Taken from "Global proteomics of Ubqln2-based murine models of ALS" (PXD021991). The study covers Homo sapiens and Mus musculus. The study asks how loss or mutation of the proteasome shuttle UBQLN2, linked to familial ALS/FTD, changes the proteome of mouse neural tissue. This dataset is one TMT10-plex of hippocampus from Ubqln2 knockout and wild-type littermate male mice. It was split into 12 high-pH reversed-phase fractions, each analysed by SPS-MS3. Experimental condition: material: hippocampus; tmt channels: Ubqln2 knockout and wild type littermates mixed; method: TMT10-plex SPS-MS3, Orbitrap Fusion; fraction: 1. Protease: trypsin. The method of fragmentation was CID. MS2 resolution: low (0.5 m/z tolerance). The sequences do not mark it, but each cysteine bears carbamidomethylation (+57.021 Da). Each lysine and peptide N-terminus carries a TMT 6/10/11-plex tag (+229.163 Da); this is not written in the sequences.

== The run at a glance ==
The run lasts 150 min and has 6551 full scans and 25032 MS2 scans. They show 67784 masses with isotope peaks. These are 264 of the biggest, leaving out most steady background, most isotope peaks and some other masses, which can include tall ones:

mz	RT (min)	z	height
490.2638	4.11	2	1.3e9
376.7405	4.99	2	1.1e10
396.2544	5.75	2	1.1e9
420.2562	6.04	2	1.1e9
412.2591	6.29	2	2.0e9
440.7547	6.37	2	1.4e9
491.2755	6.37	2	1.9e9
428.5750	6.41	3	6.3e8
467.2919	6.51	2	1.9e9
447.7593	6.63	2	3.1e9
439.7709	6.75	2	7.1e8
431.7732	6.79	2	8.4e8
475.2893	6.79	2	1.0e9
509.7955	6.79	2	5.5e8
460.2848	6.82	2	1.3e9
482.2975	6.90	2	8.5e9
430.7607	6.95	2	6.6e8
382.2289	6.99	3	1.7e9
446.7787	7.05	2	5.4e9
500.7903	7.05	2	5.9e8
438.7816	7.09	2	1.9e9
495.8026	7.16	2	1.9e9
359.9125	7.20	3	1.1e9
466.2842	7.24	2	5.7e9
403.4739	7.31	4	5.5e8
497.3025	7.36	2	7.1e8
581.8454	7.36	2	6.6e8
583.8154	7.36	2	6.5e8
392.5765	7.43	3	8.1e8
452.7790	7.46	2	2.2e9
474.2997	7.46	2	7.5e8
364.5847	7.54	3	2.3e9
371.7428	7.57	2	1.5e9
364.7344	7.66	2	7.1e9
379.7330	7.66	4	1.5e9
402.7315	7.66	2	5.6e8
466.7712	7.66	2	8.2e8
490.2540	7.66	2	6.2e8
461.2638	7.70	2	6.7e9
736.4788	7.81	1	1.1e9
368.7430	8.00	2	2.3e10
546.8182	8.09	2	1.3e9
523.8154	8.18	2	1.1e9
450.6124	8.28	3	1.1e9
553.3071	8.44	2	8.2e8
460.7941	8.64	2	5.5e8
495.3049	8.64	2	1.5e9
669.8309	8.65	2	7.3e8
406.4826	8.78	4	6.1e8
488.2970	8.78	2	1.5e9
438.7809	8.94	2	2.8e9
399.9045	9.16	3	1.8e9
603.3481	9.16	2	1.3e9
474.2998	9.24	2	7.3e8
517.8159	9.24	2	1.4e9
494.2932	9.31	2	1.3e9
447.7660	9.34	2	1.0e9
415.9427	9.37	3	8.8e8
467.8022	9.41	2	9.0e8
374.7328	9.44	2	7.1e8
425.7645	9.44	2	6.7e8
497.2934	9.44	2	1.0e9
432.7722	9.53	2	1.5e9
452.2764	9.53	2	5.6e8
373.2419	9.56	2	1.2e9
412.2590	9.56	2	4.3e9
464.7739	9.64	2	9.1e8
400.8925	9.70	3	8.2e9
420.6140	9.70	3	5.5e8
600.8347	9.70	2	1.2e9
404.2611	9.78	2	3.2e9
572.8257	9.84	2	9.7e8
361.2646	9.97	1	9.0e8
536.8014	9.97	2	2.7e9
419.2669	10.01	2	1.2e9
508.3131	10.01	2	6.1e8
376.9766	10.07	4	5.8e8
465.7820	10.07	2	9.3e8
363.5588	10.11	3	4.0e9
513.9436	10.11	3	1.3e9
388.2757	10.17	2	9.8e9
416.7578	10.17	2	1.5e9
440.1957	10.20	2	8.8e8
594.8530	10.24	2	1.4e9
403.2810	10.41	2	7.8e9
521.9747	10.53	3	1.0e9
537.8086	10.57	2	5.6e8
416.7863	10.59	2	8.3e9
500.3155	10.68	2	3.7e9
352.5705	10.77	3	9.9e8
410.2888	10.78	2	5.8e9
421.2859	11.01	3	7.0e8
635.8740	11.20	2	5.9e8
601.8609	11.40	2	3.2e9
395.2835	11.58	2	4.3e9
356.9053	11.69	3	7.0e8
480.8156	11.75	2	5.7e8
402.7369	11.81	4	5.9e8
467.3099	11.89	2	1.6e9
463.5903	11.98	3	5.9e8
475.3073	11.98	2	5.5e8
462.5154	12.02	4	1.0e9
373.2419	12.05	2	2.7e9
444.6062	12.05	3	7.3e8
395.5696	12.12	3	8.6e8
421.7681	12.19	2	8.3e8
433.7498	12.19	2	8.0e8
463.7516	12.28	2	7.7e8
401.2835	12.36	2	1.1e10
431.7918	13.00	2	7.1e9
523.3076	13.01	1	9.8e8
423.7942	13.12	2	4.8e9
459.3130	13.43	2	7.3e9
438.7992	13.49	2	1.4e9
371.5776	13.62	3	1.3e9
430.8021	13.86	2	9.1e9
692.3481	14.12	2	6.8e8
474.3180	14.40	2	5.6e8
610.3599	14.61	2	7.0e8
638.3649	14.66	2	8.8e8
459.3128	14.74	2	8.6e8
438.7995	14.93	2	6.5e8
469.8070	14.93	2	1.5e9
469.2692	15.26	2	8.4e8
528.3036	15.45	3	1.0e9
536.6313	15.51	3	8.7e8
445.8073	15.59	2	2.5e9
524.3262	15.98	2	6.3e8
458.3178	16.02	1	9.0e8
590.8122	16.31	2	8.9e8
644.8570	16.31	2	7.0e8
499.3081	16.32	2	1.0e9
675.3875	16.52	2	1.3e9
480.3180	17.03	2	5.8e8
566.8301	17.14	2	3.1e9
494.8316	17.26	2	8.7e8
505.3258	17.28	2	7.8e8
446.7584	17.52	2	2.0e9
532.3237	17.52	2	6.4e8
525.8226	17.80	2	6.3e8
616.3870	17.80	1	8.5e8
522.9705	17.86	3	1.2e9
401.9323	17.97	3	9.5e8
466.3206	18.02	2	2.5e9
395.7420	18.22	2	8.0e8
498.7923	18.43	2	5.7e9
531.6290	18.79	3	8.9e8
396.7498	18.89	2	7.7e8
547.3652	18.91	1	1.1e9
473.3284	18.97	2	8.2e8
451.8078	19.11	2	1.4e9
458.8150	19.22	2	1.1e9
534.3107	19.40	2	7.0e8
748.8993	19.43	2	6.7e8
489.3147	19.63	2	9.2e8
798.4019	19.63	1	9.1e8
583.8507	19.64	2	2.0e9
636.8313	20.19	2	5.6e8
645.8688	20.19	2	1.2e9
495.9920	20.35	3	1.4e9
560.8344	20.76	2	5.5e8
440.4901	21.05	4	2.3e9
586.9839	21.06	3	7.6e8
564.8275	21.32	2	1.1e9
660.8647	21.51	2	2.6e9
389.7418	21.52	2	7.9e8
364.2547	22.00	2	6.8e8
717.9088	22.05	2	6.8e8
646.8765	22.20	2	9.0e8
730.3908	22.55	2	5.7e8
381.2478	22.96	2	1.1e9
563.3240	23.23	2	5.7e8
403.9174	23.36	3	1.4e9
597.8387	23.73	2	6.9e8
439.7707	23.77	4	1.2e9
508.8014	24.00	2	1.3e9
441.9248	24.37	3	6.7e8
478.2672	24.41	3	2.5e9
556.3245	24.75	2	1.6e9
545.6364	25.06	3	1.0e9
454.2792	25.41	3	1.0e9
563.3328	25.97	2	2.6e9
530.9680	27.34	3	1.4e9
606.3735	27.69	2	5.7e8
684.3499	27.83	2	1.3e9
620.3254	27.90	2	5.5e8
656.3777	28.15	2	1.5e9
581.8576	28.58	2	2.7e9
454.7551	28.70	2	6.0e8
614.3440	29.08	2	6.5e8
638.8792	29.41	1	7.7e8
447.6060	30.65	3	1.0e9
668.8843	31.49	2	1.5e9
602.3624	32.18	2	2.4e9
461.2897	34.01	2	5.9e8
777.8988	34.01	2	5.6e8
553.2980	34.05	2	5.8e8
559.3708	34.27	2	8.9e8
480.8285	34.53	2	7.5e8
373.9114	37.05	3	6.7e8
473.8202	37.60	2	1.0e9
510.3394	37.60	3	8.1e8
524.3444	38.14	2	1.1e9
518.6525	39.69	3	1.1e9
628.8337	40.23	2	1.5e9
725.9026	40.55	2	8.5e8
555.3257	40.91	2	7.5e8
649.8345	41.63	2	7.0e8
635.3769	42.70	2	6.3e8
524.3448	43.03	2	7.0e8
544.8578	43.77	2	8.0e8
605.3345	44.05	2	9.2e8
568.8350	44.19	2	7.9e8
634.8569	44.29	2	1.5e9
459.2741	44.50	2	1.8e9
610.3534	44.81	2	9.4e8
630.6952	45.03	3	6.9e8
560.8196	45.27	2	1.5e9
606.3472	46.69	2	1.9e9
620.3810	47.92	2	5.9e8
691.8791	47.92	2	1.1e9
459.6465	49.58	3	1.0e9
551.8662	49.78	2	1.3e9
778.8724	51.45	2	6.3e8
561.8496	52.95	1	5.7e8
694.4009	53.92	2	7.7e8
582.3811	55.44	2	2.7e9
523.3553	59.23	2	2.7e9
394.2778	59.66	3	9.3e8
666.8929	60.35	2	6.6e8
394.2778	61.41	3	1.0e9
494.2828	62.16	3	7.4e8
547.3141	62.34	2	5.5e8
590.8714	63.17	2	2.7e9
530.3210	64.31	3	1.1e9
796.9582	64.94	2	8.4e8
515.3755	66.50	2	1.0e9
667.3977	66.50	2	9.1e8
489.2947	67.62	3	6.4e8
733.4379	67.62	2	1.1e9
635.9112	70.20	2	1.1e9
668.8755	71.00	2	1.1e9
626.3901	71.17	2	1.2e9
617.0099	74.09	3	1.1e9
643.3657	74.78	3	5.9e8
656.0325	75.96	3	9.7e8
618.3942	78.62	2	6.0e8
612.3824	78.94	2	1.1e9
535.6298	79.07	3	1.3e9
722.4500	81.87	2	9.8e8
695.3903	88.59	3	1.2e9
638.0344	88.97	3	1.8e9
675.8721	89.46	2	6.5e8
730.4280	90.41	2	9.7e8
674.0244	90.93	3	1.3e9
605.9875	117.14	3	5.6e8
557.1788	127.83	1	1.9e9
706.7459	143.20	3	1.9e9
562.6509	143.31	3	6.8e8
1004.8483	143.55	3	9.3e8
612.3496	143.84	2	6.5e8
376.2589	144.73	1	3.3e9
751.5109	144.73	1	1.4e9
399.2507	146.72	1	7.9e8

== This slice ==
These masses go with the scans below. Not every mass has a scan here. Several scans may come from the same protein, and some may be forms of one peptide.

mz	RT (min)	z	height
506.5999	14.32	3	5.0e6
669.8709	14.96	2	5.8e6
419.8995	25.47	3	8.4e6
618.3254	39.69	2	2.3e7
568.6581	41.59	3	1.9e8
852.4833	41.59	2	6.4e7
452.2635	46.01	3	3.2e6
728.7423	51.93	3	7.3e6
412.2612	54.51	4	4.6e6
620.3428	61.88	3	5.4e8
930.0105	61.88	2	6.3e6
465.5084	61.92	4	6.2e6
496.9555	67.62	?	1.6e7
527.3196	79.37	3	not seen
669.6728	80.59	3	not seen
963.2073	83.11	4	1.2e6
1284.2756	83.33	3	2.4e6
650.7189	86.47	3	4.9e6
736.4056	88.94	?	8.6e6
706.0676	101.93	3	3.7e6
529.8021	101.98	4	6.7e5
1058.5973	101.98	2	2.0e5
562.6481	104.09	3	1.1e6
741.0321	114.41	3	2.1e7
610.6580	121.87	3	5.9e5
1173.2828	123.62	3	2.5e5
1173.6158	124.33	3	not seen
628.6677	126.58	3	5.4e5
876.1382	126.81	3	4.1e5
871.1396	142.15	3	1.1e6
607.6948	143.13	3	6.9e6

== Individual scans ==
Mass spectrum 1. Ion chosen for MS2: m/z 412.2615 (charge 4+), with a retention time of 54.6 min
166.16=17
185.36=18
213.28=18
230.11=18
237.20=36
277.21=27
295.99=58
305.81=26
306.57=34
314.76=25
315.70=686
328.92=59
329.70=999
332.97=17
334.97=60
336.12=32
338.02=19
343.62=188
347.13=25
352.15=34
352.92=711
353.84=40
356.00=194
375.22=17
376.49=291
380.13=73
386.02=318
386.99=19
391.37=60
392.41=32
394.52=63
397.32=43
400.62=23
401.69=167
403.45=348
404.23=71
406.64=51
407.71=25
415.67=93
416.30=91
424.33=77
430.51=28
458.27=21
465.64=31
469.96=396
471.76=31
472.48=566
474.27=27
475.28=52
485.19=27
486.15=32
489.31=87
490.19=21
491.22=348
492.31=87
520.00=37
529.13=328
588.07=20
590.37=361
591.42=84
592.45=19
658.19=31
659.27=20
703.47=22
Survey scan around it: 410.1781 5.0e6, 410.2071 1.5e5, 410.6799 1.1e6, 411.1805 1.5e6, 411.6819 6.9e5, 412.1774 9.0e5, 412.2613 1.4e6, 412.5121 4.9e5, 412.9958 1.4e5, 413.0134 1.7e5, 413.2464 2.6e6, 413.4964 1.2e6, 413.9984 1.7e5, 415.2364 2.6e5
ID: unidentified

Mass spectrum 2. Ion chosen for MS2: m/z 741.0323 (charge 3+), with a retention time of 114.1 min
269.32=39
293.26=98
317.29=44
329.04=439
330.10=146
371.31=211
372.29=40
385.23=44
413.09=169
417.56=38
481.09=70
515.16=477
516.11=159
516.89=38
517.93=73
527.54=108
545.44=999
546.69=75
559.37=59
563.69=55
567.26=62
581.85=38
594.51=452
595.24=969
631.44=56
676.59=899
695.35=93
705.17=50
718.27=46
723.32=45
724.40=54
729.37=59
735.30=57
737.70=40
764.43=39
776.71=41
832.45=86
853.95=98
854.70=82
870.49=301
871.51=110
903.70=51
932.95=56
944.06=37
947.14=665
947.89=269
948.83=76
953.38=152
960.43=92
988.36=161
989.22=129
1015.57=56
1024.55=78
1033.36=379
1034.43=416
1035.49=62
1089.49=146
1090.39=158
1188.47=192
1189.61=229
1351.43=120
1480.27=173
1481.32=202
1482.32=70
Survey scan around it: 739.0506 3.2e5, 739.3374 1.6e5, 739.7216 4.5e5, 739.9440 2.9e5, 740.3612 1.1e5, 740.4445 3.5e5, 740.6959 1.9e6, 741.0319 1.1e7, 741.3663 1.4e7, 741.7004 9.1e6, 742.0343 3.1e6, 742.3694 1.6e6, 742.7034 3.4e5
ID: LSECLQEVYEPEWPGR
Conf.: firm
Alternatives: none
Source protein: Myc box-dependent-interacting protein 1 (Bin1, O08539)
Identified fragments: b7++ 545.44 | b8++ 595.24 | b9++ 676.59 | b13++ 947.14 | y4+ 515.16 | y3+ 329.04 | y8+ 1033.36 | y7+ 870.49 | y6++ 371.31 | b8+ 1188.47 | y4+ isotope 516.11 | b7+ 1089.49 | b9+ 1351.43 | y7+ isotope 871.51 | b12++ 853.95 | y11++ 695.35 | b6+ 960.43 | b5+ 832.45 | b3+ 559.37 | y10++ 631.44 | y6-H2O+ 723.32

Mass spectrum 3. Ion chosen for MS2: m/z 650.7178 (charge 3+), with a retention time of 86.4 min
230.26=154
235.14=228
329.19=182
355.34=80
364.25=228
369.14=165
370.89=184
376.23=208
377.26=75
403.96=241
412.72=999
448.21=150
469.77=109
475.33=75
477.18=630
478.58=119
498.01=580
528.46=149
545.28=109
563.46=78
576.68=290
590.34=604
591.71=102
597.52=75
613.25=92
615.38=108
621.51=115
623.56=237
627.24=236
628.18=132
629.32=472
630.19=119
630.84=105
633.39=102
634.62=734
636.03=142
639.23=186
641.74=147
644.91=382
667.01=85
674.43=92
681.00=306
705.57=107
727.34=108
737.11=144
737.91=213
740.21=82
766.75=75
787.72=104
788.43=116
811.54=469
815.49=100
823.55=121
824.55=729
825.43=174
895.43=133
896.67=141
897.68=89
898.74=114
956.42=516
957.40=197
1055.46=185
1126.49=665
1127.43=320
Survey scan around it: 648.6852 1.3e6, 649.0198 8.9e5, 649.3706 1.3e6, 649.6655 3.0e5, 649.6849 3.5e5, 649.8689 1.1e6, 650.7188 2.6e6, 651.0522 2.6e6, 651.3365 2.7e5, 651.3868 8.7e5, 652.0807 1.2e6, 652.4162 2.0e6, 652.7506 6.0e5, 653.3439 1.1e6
ID: VPSNITDVAPHLTK
Conf.: firm
Alternatives: none
Source protein: Volume-regulated anion channel subunit LRRC8D (Lrrc8d, Q8BGR2)
Identified fragments: y5++ 412.72 | y5+ 824.55 | b9+ 1126.49 | y2+ 477.18 | y3+ 590.34 | y7++ 498.01 | b7+ 956.42 | y13++ 811.54 | precursor-H2O+++ 644.91 | b9+ isotope 1127.43 | b11++ 681.00 | b4+ 627.24 | y4++ 364.25 | y1+ 376.23 | b7+ isotope 957.40 | b8+ 1055.46 | b1+ 329.19 | y5+ isotope 825.43 | y6++ 448.21 | b8++ 528.46 | y6+ 895.43 | b7++ 478.58 | b7-H2O++ 469.77 | y4+ 727.34 | b13++ 787.72 | b5+ 740.21 | y1+ isotope 377.26 | y9-NH3++ 597.52

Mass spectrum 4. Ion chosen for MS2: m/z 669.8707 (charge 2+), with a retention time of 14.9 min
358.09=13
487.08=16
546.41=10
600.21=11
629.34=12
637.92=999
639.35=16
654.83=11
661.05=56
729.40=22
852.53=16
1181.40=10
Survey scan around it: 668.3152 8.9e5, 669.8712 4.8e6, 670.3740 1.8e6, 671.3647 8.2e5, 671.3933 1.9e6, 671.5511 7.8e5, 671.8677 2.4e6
ID: QELESM(ox)K
Conf.: fair
Alternatives: QEIESM(ox)K, speculative
The sequence fits with Ile and with Leu.
Source protein: ELKS/Rab6-interacting/CAST family member 1 (Erc1, Q99MI1) (or a close relative)
Identified fragments, taking the likeliest candidate: b4+ 729.40 | b3+ 600.21

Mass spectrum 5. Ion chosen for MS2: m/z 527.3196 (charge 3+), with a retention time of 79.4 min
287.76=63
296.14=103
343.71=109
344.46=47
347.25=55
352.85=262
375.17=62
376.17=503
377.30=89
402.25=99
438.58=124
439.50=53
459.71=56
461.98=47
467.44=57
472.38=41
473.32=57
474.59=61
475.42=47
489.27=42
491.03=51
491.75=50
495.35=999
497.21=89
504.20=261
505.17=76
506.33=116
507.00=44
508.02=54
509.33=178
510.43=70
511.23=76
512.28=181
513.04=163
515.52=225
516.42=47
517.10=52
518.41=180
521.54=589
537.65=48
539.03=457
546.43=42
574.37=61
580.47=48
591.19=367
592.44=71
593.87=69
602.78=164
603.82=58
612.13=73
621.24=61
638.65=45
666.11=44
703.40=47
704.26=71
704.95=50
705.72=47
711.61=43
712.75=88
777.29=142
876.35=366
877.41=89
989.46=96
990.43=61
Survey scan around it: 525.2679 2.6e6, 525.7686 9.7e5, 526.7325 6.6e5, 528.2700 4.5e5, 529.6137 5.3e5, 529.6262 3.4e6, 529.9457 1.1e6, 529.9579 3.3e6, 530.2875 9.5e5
ID: VLDGYVISQK
Conf.: firm
Alternatives: none
Source protein: Centrosomal protein of 97 kDa (Cep97, Q9CZ62)
Identified fragments: b7++ 495.35 | precursor-H2O+++ 521.54 | y1+ 376.17 | b8++ 539.03 | y3+ 591.19 | b6+ 876.35 | y4++ 352.85 | y2+ 504.20 | y7++ 512.28 | b9++ 602.78 | b5+ 777.29 | b6++ 438.58 | y3++ 296.14 | y5++ 402.25 | b7+ 989.46 | b6+ isotope 877.41 | y1+ isotope 377.30 | y2+ isotope 505.17 | y4+ 704.26 | b7+ isotope 990.43

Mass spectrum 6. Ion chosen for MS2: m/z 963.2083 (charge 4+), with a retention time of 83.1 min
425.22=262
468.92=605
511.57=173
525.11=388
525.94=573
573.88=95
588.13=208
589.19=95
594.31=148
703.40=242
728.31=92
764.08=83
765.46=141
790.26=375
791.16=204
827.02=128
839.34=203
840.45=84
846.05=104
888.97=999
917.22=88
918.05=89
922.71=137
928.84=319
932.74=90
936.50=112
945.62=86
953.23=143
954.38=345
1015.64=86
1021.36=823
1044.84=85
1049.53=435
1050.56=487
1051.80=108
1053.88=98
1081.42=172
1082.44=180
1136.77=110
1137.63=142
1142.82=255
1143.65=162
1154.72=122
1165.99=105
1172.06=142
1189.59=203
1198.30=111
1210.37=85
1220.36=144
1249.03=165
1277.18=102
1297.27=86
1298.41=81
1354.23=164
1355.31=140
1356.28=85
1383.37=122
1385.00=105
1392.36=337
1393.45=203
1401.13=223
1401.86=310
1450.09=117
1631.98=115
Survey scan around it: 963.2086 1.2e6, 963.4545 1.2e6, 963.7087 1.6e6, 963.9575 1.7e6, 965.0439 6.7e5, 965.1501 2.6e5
ID: HQVVQDLPPANTFVGTGDTTSTGSEQYSDYSYR
Conf.: firm
Alternatives: none
Source protein: Protocadherin 1 (Pcdh1, F7BJK1)
Identified fragments: b14++ 888.97 | b6++ 468.92 | b7+ 1049.53 | b7++ 525.11 | y6+ 790.26 | y3+ 425.22 | y5+ 703.40 | y26++ 1401.13 | y4+ 588.13 | y6+ isotope 791.16 | y8+ 1081.42 | b3+ 594.31 | y7+ 953.23 | b12++ 765.46 | b20++ 1154.72 | b29++ 1631.98 | b6+ 936.50 | b21++ 1198.30 | b25++ 1385.00 | b23++ 1277.18 | b8++ 573.88 | y4+ isotope 589.19 | y12++ 728.31 | b15++ 917.22 | y9+ 1210.37

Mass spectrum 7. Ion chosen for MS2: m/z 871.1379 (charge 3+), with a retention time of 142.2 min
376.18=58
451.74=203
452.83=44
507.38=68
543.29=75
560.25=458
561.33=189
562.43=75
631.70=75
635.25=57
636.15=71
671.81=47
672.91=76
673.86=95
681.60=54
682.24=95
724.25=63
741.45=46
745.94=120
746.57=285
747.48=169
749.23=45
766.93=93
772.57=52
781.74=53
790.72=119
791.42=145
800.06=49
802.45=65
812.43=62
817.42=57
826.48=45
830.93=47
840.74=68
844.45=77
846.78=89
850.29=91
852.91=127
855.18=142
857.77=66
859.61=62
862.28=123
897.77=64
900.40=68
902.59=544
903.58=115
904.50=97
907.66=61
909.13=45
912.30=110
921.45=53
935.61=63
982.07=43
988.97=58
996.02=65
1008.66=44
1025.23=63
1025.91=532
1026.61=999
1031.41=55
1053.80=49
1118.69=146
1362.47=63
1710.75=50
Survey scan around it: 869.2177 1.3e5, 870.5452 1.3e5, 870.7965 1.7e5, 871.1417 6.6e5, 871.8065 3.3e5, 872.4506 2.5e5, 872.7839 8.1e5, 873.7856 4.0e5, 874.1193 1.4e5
ID: LLDGIQDN(deam)YTFAQPGIQMK
Conf.: speculative
Alternatives: LLDGIQDNYTFAQPGIQMK via the M+1 peak, speculative; LLDGIQ(deam)DNYTFAQPGIQMK, speculative; LLDGIQDNYTFAQ(deam)PGIQMK, speculative
Source protein: TBC1 domain family member 22A (Tbc1d22a, Q8R5A6), if the peptide is right
Identified fragments, taking the likeliest candidate: y6+ 902.59 | y6++ 451.74 | b18++ 1118.69 | b12++ 791.42 | b13++ 855.18 | y6+ isotope 903.58 | b10++ 682.24 | a3+ 543.29 | y2+ 507.38 | b16++ 988.97 | y1+ 376.18 | y3+ 635.25 | b5+ 741.45

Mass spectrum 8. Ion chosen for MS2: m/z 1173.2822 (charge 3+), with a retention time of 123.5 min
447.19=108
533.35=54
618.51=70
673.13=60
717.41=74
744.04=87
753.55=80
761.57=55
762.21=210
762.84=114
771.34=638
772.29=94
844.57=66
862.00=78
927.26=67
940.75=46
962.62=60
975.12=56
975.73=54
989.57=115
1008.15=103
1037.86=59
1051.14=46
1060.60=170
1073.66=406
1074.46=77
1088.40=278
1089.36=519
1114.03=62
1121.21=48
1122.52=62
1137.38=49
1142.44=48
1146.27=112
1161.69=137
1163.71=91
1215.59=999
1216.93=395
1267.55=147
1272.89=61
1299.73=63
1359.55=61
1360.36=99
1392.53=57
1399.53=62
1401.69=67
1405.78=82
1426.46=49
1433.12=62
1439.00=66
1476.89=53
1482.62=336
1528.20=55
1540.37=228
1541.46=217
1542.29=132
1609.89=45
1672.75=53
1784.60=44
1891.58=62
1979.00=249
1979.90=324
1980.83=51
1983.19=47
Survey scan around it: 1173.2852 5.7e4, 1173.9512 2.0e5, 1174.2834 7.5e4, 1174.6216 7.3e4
ID: DSATLEEIPLTQTSDFPPTATPASAQTAAK
Conf.: good
Alternatives: none
Source protein: Protocadherin 1 (Pcdh1, F7BJK1)
Identified fragments: y22++ 1215.59 | y14++ 771.34 | y9+ 1073.66 | b8+ 1088.40 | b16++ 989.57 | y2+ 447.19 | b20-H2O++ 1163.71 | y9+ isotope 1074.46 | b5+ 717.41 | y15++ 844.57 | b11+ 1399.53 | b17++ 1037.86 | y19-H2O++ 1051.14

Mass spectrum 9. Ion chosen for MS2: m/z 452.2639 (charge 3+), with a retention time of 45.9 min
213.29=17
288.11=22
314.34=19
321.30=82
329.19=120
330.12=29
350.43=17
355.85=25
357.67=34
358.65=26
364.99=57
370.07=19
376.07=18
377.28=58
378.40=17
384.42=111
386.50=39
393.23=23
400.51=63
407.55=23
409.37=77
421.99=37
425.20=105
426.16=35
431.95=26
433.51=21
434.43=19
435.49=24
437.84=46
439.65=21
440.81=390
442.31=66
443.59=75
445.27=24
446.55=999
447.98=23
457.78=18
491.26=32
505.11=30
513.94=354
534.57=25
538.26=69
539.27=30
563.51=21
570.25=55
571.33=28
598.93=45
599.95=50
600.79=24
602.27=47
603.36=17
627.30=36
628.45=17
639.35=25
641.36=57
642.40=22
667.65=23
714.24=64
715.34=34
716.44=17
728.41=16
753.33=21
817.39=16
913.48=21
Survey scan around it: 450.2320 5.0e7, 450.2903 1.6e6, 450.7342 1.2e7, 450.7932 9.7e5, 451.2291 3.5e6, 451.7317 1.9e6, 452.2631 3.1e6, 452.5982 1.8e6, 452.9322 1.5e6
ID: FPQNTIHLR
Conf.: firm
Alternatives: none
Source protein: Cadherin-10 (Cdh10, P70408)
Identified fragments: precursor-H2O+++ 446.55 | y7++ 440.81 | y3+ 425.20 | y8-NH3+++ or y8-H2O+++ 321.30 | y4+ 538.26 | b3+ 602.27 | y3+ isotope 426.16 | y4+ isotope 539.27 | y5+ 639.35 | y2+ 288.11 | y6+ 753.33 | b3+ isotope 603.36 | b5+ 817.39

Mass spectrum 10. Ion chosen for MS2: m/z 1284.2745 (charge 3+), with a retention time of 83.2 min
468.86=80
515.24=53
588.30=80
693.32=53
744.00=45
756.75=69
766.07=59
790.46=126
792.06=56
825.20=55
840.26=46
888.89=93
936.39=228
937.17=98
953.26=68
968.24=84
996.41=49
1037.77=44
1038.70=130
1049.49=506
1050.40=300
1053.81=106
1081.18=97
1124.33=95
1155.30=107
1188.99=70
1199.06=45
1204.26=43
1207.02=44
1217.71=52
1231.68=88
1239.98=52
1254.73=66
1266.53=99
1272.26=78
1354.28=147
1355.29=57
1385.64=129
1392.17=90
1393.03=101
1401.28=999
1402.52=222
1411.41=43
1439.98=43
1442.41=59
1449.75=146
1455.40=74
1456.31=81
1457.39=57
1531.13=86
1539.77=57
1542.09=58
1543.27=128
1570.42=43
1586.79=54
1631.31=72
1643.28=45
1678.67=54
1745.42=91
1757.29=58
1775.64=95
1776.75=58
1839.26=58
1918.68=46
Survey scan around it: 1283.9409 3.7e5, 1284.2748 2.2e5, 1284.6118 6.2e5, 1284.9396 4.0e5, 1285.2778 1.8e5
Relative to scan 6, this peptide measures about 1.00 Da heavier. Recurring here: scan 6's b6++, b7+, b14++, y4+, y6+, y7+, y8+ and y26++.
ID: HQVVQDLPPAN(deam)TFVGTGDTTSTGSEQYSDYSYR
Conf.: tentative
Alternatives: HQVVQ(deam)DLPPANTFVGTGDTTSTGSEQYSDYSYR, speculative; HQ(deam)VVQDLPPANTFVGTGDTTSTGSEQYSDYSYR, speculative
Same sequence; the site is what is uncertain.
Source protein: Protocadherin 1 (Pcdh1, F7BJK1)
Identified fragments, taking the likeliest candidate: y26++ 1401.28 | b7+ 1049.49 | b7+ isotope 1050.40 | b6+ 936.39 | y11+ 1354.28 | b26++ 1449.75 | b25++ 1385.64 | y6+ 790.46 | b20++ 1155.30 | b18++ 1053.81 | y26-NH3++ or y26-H2O++ 1393.03 | y8+ 1081.18 | b14++ 888.89 | b27++ 1531.13 | b16++ 968.24 | y12+ isotope 1456.31 | y4+ 588.30 | b6++ 468.86 | y12+ 1455.40 | y7+ 953.26 | b12++ 766.07 | b31++ 1757.29 | y11+ isotope 1355.29 | y31++ 1678.67 | b4+ 693.32 | b22-H2O++ 1239.98 | b17++ 996.41 | y19++ 1037.77

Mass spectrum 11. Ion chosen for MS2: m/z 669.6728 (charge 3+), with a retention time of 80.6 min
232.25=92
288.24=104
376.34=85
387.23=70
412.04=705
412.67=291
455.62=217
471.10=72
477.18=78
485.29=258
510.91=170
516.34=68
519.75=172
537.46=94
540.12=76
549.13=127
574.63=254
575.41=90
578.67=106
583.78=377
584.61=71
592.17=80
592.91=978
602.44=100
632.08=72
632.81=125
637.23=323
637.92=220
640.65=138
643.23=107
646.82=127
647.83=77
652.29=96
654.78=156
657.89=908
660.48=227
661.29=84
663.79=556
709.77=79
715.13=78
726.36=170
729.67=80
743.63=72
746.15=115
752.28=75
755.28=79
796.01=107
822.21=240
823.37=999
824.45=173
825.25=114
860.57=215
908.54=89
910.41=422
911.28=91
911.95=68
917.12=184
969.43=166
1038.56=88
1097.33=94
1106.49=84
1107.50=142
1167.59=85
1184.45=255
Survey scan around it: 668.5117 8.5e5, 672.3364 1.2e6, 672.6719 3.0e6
ID: M(ox)SQDDFQSPPIVELR
Conf.: firm
Alternatives: none
Source protein: Engulfment and cell motility protein 2 (Elmo2, Q8BHL5)
Identified fragments: y7+ 823.37 | b8++ 592.91 | y7++ 412.04 | precursor-H2O+++ 663.79 | y8+ 910.41 | b8-H2O++ 583.78 | b8+ 1184.45 | b5+ 822.21 | y8++ 455.62 | b13++ 860.57 | b14++ 917.12 | y7+ isotope 824.45 | y9++ 519.75 | y6+ 726.36 | b6+ 969.43 | b7++ 549.13 | b11++ 746.15 | b12++ 796.01 | y2+ 288.24 | b7+ 1097.33 | y8+ isotope 911.28 | y9+ 1038.56 | y10-H2O+ 1167.59 | b3+ 592.17 | b7-H2O++ 540.12 | y4+ 516.34

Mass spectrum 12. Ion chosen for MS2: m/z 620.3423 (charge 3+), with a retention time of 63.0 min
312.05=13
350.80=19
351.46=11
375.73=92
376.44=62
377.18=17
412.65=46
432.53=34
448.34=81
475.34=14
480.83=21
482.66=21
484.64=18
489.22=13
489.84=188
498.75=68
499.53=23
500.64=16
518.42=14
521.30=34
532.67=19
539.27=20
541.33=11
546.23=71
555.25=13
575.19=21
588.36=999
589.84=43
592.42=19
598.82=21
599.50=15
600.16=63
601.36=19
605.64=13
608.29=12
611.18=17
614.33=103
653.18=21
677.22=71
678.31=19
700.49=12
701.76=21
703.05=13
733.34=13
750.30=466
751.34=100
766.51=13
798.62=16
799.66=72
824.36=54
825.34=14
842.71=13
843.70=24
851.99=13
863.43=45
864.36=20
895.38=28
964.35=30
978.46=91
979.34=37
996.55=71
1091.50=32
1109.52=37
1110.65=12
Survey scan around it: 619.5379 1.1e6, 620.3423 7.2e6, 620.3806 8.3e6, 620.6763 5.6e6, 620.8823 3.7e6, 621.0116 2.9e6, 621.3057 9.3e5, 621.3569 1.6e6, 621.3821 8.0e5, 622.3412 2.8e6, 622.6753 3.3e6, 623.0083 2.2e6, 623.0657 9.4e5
ID: QYVGFATLPNQVHR
Conf.: firm
Alternatives: none
Source protein: Septin-5 (Septin5, Q9Z2Q6)
Identified fragments: y6+ 750.30 | b7-H2O++ 489.84 | precursor-H2O+++ 614.33 | y6++ 375.73 | b7-H2O+ 978.46 | b6++ 448.34 | b4+ 677.22 | b8-H2O++ 546.23 | b7+ 996.55 | b7++ 498.75 | b5+ 824.36 | y7+ 863.43 | b7-H2O+ isotope 979.34 | b8+ 1109.52 | b8-H2O+ 1091.50 | y8+ 964.35 | b6+ 895.38 | y5+ 653.18 | y8++ 482.66 | y7+ isotope 864.36 | y4+ 539.27 | b4+ isotope 678.31 | b5+ isotope 825.34 | b8+ isotope 1110.65

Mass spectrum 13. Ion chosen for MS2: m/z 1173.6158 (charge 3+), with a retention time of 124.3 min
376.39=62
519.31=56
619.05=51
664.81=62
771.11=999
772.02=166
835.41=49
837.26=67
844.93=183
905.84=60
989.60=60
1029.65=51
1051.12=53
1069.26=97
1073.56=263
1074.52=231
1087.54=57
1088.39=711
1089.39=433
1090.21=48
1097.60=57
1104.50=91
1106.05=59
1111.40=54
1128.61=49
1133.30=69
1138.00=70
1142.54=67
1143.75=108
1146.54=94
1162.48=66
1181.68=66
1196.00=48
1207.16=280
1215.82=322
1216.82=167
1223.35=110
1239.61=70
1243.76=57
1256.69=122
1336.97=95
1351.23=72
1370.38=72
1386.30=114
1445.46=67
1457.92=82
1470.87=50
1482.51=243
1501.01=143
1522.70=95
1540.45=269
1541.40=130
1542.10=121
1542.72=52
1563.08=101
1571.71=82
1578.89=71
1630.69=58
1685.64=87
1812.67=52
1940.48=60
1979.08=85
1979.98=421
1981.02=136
ID: DSATLEEIPLTQTSDFPPTATPASAQTAAK via the M+1 peak
Conf.: fair
Alternatives: none
Source protein: Protocadherin 1 (Pcdh1, F7BJK1), if the peptide is right
Identified fragments: y14++ 771.11 | b8+ 1088.39 | b8+ isotope 1089.39 | y22++ 1215.82 | y14+ 1540.45 | y9+ 1073.56 | y15++ 844.93 | b27++ 1501.01 | y14+ isotope 1541.40 | b25++ 1386.30 | b21++ 1223.35 | b29-H2O++ or b29-NH3++ 1563.08 | y24++ 1336.97 | y14-H2O+ 1522.70 | y26++ 1457.92 | b29++ 1571.71 | y1+ 376.39 | b16++ 989.60 | y19-H2O++ 1051.12 | y15-H2O++ 835.41

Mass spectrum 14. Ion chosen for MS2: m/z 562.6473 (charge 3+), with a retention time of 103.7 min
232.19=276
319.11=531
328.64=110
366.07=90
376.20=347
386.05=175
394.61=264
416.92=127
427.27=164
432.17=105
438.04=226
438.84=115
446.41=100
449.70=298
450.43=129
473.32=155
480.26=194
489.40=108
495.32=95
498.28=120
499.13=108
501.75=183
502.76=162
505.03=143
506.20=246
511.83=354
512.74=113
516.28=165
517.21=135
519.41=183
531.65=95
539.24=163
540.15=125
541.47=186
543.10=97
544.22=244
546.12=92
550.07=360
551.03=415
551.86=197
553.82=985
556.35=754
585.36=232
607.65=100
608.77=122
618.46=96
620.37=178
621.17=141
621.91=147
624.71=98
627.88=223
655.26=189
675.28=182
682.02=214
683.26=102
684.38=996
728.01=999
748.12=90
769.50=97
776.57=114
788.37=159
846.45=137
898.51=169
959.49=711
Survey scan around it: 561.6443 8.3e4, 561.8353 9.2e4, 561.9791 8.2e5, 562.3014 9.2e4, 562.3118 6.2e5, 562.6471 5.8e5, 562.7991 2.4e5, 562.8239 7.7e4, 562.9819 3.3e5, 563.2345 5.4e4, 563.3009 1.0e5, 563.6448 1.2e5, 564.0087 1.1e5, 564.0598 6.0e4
ID: ESLPIELDQLSGR
Conf.: firm
Alternatives: none
Source protein: Oxidation resistance protein 1 (Oxr1, Q4KMM3)
Identified fragments: b11++ 728.01 | b10++ 684.38 | y3+ 319.11 | b6++ 449.70 | y2+ 232.19 | b9++ 627.88 | y6+ 675.28 | b6+ 898.51 | y7+ 788.37 | y4+ 432.17 | b5+ 769.50

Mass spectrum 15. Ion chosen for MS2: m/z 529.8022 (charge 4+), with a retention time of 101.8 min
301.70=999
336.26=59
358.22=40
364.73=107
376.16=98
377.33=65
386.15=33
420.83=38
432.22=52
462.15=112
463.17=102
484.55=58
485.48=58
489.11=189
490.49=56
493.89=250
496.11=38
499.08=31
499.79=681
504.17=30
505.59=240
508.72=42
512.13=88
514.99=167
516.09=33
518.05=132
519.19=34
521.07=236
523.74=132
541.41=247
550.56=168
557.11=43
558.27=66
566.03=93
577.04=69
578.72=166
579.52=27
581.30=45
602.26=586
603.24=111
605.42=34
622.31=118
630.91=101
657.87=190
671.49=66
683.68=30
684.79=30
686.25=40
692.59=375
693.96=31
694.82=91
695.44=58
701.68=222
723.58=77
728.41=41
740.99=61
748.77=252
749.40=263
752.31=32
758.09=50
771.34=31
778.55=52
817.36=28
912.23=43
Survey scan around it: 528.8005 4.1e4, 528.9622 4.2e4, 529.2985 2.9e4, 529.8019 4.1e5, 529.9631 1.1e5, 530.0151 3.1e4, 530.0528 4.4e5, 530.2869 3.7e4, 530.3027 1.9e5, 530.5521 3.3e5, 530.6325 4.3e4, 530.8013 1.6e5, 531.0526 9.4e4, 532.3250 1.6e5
ID: TLNLGQNCIASLPEK
Conf.: firm
Alternatives: none
Source protein: Volume-regulated anion channel subunit LRRC8D (Lrrc8d, Q8BGR2)
Identified fragments: y3++ 301.70 | y3+ 602.26 | b11-H2O++ 692.59 | y7++ 493.89 | b11++ 701.68 | b10++ 657.87 | y3+ isotope 603.24 | y9++ 630.91 | y1+ 376.16 | b8++ 566.03 | y10++ 694.82 | b4+ 671.49 | b3+ 558.27 | b5+ 728.41

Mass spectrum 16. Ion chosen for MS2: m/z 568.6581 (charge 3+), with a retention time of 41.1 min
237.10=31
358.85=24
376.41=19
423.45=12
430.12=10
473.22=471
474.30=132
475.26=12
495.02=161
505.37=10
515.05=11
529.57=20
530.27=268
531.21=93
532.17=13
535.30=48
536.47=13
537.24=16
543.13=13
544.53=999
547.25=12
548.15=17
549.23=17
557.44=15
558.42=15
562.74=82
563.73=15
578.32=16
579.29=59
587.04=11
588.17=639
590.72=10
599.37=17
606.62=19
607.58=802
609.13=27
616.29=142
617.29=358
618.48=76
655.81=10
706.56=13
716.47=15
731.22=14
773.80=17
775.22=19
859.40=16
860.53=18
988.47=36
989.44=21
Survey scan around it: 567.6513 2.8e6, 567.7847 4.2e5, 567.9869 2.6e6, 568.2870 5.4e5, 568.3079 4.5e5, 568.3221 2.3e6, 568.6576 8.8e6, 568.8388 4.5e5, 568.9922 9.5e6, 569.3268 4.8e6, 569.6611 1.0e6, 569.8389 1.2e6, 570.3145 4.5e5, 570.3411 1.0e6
ID: ATESLQEVSGPK
Conf.: firm
Alternatives: none
Source protein: Oxidation resistance protein 1 (Oxr1, Q4KMM3)
Identified fragments: b8++ 544.53 | b10-H2O++ 607.58 | b9++ 588.17 | y2+ 473.22 | y4+ 617.29 | y3+ 530.27 | b7++ 495.02 | b10++ 616.29 | y2+ isotope 474.30 | precursor-H2O+++ 562.74 | y4+ isotope 618.48 | b7+ 988.47 | y2++ 237.10 | y5++ 358.85 | b7+ isotope 989.44

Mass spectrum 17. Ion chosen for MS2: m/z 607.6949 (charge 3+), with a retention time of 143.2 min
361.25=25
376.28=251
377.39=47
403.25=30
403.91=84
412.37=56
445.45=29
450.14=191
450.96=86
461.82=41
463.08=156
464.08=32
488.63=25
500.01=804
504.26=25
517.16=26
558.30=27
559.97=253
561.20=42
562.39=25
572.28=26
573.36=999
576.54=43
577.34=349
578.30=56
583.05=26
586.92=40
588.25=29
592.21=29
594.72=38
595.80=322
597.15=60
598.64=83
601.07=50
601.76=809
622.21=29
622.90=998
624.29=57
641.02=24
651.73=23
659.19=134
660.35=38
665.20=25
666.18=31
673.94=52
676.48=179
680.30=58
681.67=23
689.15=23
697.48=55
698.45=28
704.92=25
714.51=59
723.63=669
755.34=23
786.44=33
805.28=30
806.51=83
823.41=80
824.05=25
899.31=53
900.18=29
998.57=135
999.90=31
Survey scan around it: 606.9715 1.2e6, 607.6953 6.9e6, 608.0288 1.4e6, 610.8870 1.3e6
ID: CVSPLLVFVNSK
Conf.: firm
Alternatives: none
Source protein: Diacylglycerol kinase eta (Dgkh, D3YXJ0)
Identified fragments: b8++ 573.36 | b9++ 622.90 | precursor-H2O+++ 601.76 | b7++ 500.01 | b11++ 723.63 | y3+ 577.34 | y1+ 376.28 | b6++ 450.14 | y4+ 676.48 | b7+ 998.57 | y5-NH3+ 806.51 | y5+ 823.41 | y3+ isotope 578.30 | y1+ isotope 377.39 | y6++ 461.82 | b5+ 786.44 | b3-H2O+ 558.30

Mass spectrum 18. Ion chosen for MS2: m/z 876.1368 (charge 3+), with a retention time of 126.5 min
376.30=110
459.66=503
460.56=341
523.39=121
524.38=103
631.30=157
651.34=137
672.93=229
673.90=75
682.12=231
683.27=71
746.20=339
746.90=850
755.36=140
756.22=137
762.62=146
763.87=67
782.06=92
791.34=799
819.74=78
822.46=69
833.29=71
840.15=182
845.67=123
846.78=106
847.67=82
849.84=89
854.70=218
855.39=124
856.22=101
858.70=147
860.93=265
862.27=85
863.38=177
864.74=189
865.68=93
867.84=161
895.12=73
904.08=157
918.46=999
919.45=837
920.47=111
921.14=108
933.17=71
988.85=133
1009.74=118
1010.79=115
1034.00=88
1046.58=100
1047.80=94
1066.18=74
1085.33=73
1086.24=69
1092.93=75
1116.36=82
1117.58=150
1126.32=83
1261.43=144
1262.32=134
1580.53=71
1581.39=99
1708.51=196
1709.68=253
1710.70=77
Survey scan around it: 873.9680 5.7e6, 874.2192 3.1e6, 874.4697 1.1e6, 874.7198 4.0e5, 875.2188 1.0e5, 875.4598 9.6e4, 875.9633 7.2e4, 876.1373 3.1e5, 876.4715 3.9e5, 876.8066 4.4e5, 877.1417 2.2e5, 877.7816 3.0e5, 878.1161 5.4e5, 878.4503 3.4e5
ID: LLDGIQDNYTFAQPGIQM(ox)K
Conf.: good
Alternatives: none
Source protein: TBC1 domain family member 22A (Tbc1d22a, Q8R5A6)
Identified fragments: y6+ 918.46 | b12++ 791.34 | y6++ 459.66 | b11-H2O++ or y4-H2O+ 746.20 | b10++ 682.12 | b10-H2O++ 672.93 | b13++ 854.70 | b9++ 631.30 | y8+ 1117.58 | b9+ 1261.43 | b11++ 755.36 | y3+ 651.34 | b9+ isotope 1262.32 | b16++ 988.85 | y2+ 523.39 | y1+ 376.30 | y7+ 1046.58 | b12-H2O++ 782.06 | b18++ 1126.32 | b12+ 1580.53

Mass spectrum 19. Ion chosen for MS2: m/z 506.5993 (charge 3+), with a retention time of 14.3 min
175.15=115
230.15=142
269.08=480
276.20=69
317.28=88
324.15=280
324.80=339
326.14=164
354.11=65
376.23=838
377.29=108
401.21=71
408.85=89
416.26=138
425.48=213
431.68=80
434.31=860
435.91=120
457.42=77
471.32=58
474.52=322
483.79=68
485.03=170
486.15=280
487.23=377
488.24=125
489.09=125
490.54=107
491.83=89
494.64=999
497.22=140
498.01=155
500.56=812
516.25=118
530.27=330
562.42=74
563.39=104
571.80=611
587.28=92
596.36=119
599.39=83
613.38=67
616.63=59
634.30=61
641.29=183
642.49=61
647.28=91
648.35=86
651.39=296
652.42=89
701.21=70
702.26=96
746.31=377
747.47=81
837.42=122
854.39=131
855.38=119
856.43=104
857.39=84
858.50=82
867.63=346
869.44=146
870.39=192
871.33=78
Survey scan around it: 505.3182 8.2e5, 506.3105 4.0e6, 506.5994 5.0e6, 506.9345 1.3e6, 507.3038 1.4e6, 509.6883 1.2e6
ID: none found

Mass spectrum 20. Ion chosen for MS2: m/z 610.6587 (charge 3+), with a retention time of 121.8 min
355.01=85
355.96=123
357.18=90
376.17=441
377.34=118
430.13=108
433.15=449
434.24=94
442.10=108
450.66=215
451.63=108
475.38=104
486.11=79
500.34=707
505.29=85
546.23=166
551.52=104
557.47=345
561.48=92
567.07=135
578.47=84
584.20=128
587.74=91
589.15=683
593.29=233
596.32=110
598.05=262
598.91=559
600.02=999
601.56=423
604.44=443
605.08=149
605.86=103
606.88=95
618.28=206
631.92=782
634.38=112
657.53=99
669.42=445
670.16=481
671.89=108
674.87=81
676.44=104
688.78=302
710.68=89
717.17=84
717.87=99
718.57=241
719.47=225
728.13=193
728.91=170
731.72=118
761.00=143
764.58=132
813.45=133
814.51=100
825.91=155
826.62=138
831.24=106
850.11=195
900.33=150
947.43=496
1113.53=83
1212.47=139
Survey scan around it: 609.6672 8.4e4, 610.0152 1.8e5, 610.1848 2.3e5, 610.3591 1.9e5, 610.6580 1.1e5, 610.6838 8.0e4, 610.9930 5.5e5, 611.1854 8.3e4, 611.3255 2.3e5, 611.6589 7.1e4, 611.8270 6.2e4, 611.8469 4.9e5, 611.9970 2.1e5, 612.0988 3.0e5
ID: EALNQDVNVPFANGI
Conf.: good
Alternatives: none
Source protein: Volume-regulated anion channel subunit LRRC8D (Lrrc8d, Q8BGR2)
Identified fragments: b7++ 500.34 | b8++ 557.47 | b9-H2O++ 598.05 | y6+ 618.28 | b14++ 850.11 | b6+ 900.33 | b9+ 1212.47 | b12++ 764.58 | b2+ 430.13 | y8+ 831.24 | b4+ 657.53 | b8+ 1113.53

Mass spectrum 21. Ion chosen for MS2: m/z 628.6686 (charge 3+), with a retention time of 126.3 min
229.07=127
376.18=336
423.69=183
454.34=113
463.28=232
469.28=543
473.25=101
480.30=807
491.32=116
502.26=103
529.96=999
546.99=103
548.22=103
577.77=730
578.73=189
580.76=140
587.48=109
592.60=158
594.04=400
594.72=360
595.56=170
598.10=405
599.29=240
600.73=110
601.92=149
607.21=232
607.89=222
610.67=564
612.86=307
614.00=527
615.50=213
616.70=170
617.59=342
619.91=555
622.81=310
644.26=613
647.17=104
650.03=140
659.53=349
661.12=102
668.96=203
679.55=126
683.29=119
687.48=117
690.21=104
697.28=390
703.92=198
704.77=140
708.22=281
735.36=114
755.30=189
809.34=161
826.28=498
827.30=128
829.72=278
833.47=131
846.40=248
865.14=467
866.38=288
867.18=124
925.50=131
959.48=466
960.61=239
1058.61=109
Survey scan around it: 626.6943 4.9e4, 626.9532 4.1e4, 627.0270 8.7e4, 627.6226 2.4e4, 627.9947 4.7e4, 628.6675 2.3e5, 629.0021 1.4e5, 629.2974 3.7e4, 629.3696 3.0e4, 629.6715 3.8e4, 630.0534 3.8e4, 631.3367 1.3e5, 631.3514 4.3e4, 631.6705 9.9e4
ID: LYPWGIVEVENQAH
Conf.: firm
Alternatives: none
Source protein: Septin-5 (Septin5, Q9Z2Q6)
Identified fragments: b7++ 529.96 | b9++ 644.26 | y4+ 469.28 | y7+ 826.28 | b13++ 865.14 | b6+ 959.48 | y5+ 598.10 | b8++ 594.04 | y6+ 697.28 | precursor-H2O+++ 622.81 | b12++ 829.72 | b5+ 846.40 | b6+ isotope 960.61 | y8++ 463.28 | y8+ 925.50 | y7+ isotope 827.30 | b7+ 1058.61

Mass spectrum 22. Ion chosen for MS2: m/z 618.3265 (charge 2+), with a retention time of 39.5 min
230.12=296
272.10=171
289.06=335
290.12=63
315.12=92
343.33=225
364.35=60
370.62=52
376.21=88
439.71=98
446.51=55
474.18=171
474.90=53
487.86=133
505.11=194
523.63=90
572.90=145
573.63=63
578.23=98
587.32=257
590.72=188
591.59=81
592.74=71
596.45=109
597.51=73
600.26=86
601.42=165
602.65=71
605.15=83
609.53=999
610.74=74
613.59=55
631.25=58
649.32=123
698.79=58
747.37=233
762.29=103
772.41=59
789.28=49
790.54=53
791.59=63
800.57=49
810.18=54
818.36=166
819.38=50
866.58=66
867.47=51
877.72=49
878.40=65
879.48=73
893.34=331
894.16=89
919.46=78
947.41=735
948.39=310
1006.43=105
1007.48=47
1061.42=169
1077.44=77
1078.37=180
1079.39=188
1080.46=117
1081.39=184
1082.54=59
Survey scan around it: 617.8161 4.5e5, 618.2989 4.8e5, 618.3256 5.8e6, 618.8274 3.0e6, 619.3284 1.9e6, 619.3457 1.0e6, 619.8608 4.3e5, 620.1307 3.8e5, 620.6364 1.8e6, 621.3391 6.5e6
ID: LMLCAENR
Conf.: firm
Alternatives: none
Source protein: Diacylglycerol kinase eta (Dgkh, D3YXJ0)
Identified fragments: precursor-H2O++ 609.53 | b6+ 947.41 | y2+ 289.06 | y7+ 893.34 | b6+ isotope 948.39 | b3+ 587.32 | b4+ 747.37 | b1+ 343.33 | y2-NH3+ 272.10 | b2+ 474.18 | b7+ 1061.42 | b5+ 818.36 | y5+ 649.32 | y6+ 762.29 | a1+ 315.12 | y7+ isotope 894.16 | a6+ 919.46 | y5-H2O+ 631.25 | b5+ isotope 819.38

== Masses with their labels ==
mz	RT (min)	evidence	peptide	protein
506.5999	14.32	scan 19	unknown	-
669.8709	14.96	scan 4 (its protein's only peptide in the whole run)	QELESM(ox)K (I or L uncertain)	Erc1 (or a close relative) (rests on one peptide)
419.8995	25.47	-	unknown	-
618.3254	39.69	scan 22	LMLCAENR	Dgkh
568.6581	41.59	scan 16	ATESLQEVSGPK	Oxr1
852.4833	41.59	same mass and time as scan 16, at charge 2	ATESLQEVSGPK	Oxr1
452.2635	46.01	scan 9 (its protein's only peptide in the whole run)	FPQNTIHLR	Cdh10 (rests on one peptide)
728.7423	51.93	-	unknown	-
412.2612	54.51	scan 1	unknown	-
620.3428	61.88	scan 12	QYVGFATLPNQVHR	Septin5
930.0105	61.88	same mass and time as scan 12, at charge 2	QYVGFATLPNQVHR	Septin5
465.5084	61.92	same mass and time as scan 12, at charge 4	QYVGFATLPNQVHR	Septin5
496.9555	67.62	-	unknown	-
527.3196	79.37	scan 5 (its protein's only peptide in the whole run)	VLDGYVISQK	Cep97 (rests on one peptide)
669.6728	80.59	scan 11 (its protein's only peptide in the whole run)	M(ox)SQDDFQSPPIVELR	Elmo2 (rests on one peptide)
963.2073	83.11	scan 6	HQVVQDLPPANTFVGTGDTTSTGSEQYSDYSYR	Pcdh1
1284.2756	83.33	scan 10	HQVVQDLPPAN(deam)TFVGTGDTTSTGSEQYSDYSYR (site uncertain)	Pcdh1
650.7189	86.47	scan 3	VPSNITDVAPHLTK	Lrrc8d
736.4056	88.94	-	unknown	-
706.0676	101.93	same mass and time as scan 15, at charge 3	TLNLGQNCIASLPEK	Lrrc8d
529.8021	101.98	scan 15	TLNLGQNCIASLPEK	Lrrc8d
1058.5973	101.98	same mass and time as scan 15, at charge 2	TLNLGQNCIASLPEK	Lrrc8d
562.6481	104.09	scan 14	ESLPIELDQLSGR	Oxr1
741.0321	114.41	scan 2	LSECLQEVYEPEWPGR	Bin1
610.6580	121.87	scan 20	EALNQDVNVPFANGI	Lrrc8d
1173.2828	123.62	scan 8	DSATLEEIPLTQTSDFPPTATPASAQTAAK	Pcdh1
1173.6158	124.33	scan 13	DSATLEEIPLTQTSDFPPTATPASAQTAAK via the M+1 peak (uncertain)	Pcdh1, if the peptide is right
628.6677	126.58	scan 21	LYPWGIVEVENQAH	Septin5
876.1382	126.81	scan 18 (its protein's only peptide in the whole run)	LLDGIQDNYTFAQPGIQM(ox)K	Tbc1d22a (rests on one peptide)
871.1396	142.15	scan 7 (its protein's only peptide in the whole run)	LLDGIQDN(deam)YTFAQPGIQMK (only a guess)	Tbc1d22a, if the peptide is right (rests on one peptide)
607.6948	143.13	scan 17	CVSPLLVFVNSK	Dgkh

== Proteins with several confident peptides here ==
- Scans 3, 15 and 20: 3 peptides of Volume-regulated anion channel subunit LRRC8D (Lrrc8d, Q8BGR2). These scans cover residues 603-616, 780-794 and 845-859 of its 859 residues.
- Scans 6, 8 and 10: 2 peptides of Protocadherin 1 (Pcdh1, F7BJK1). These scans cover residues 830-862 and 1043-1072 of its 1077 residues. Scan 13 may belong here too.
- Scans 12 and 21: 2 peptides of Septin-5 (Septin5, Q9Z2Q6). These scans cover residues 23-36 and 264-277 of its 369 residues.
- Scans 14 and 16: 2 peptides of Oxidation resistance protein 1 (Oxr1, Q4KMM3). These scans cover residues 284-296 and 420-431 of its 866 residues.
- Scans 17 and 22: 2 peptides of Diacylglycerol kinase eta (Dgkh, D3YXJ0). These scans cover residues 133-140 and 326-337 of its 1211 residues.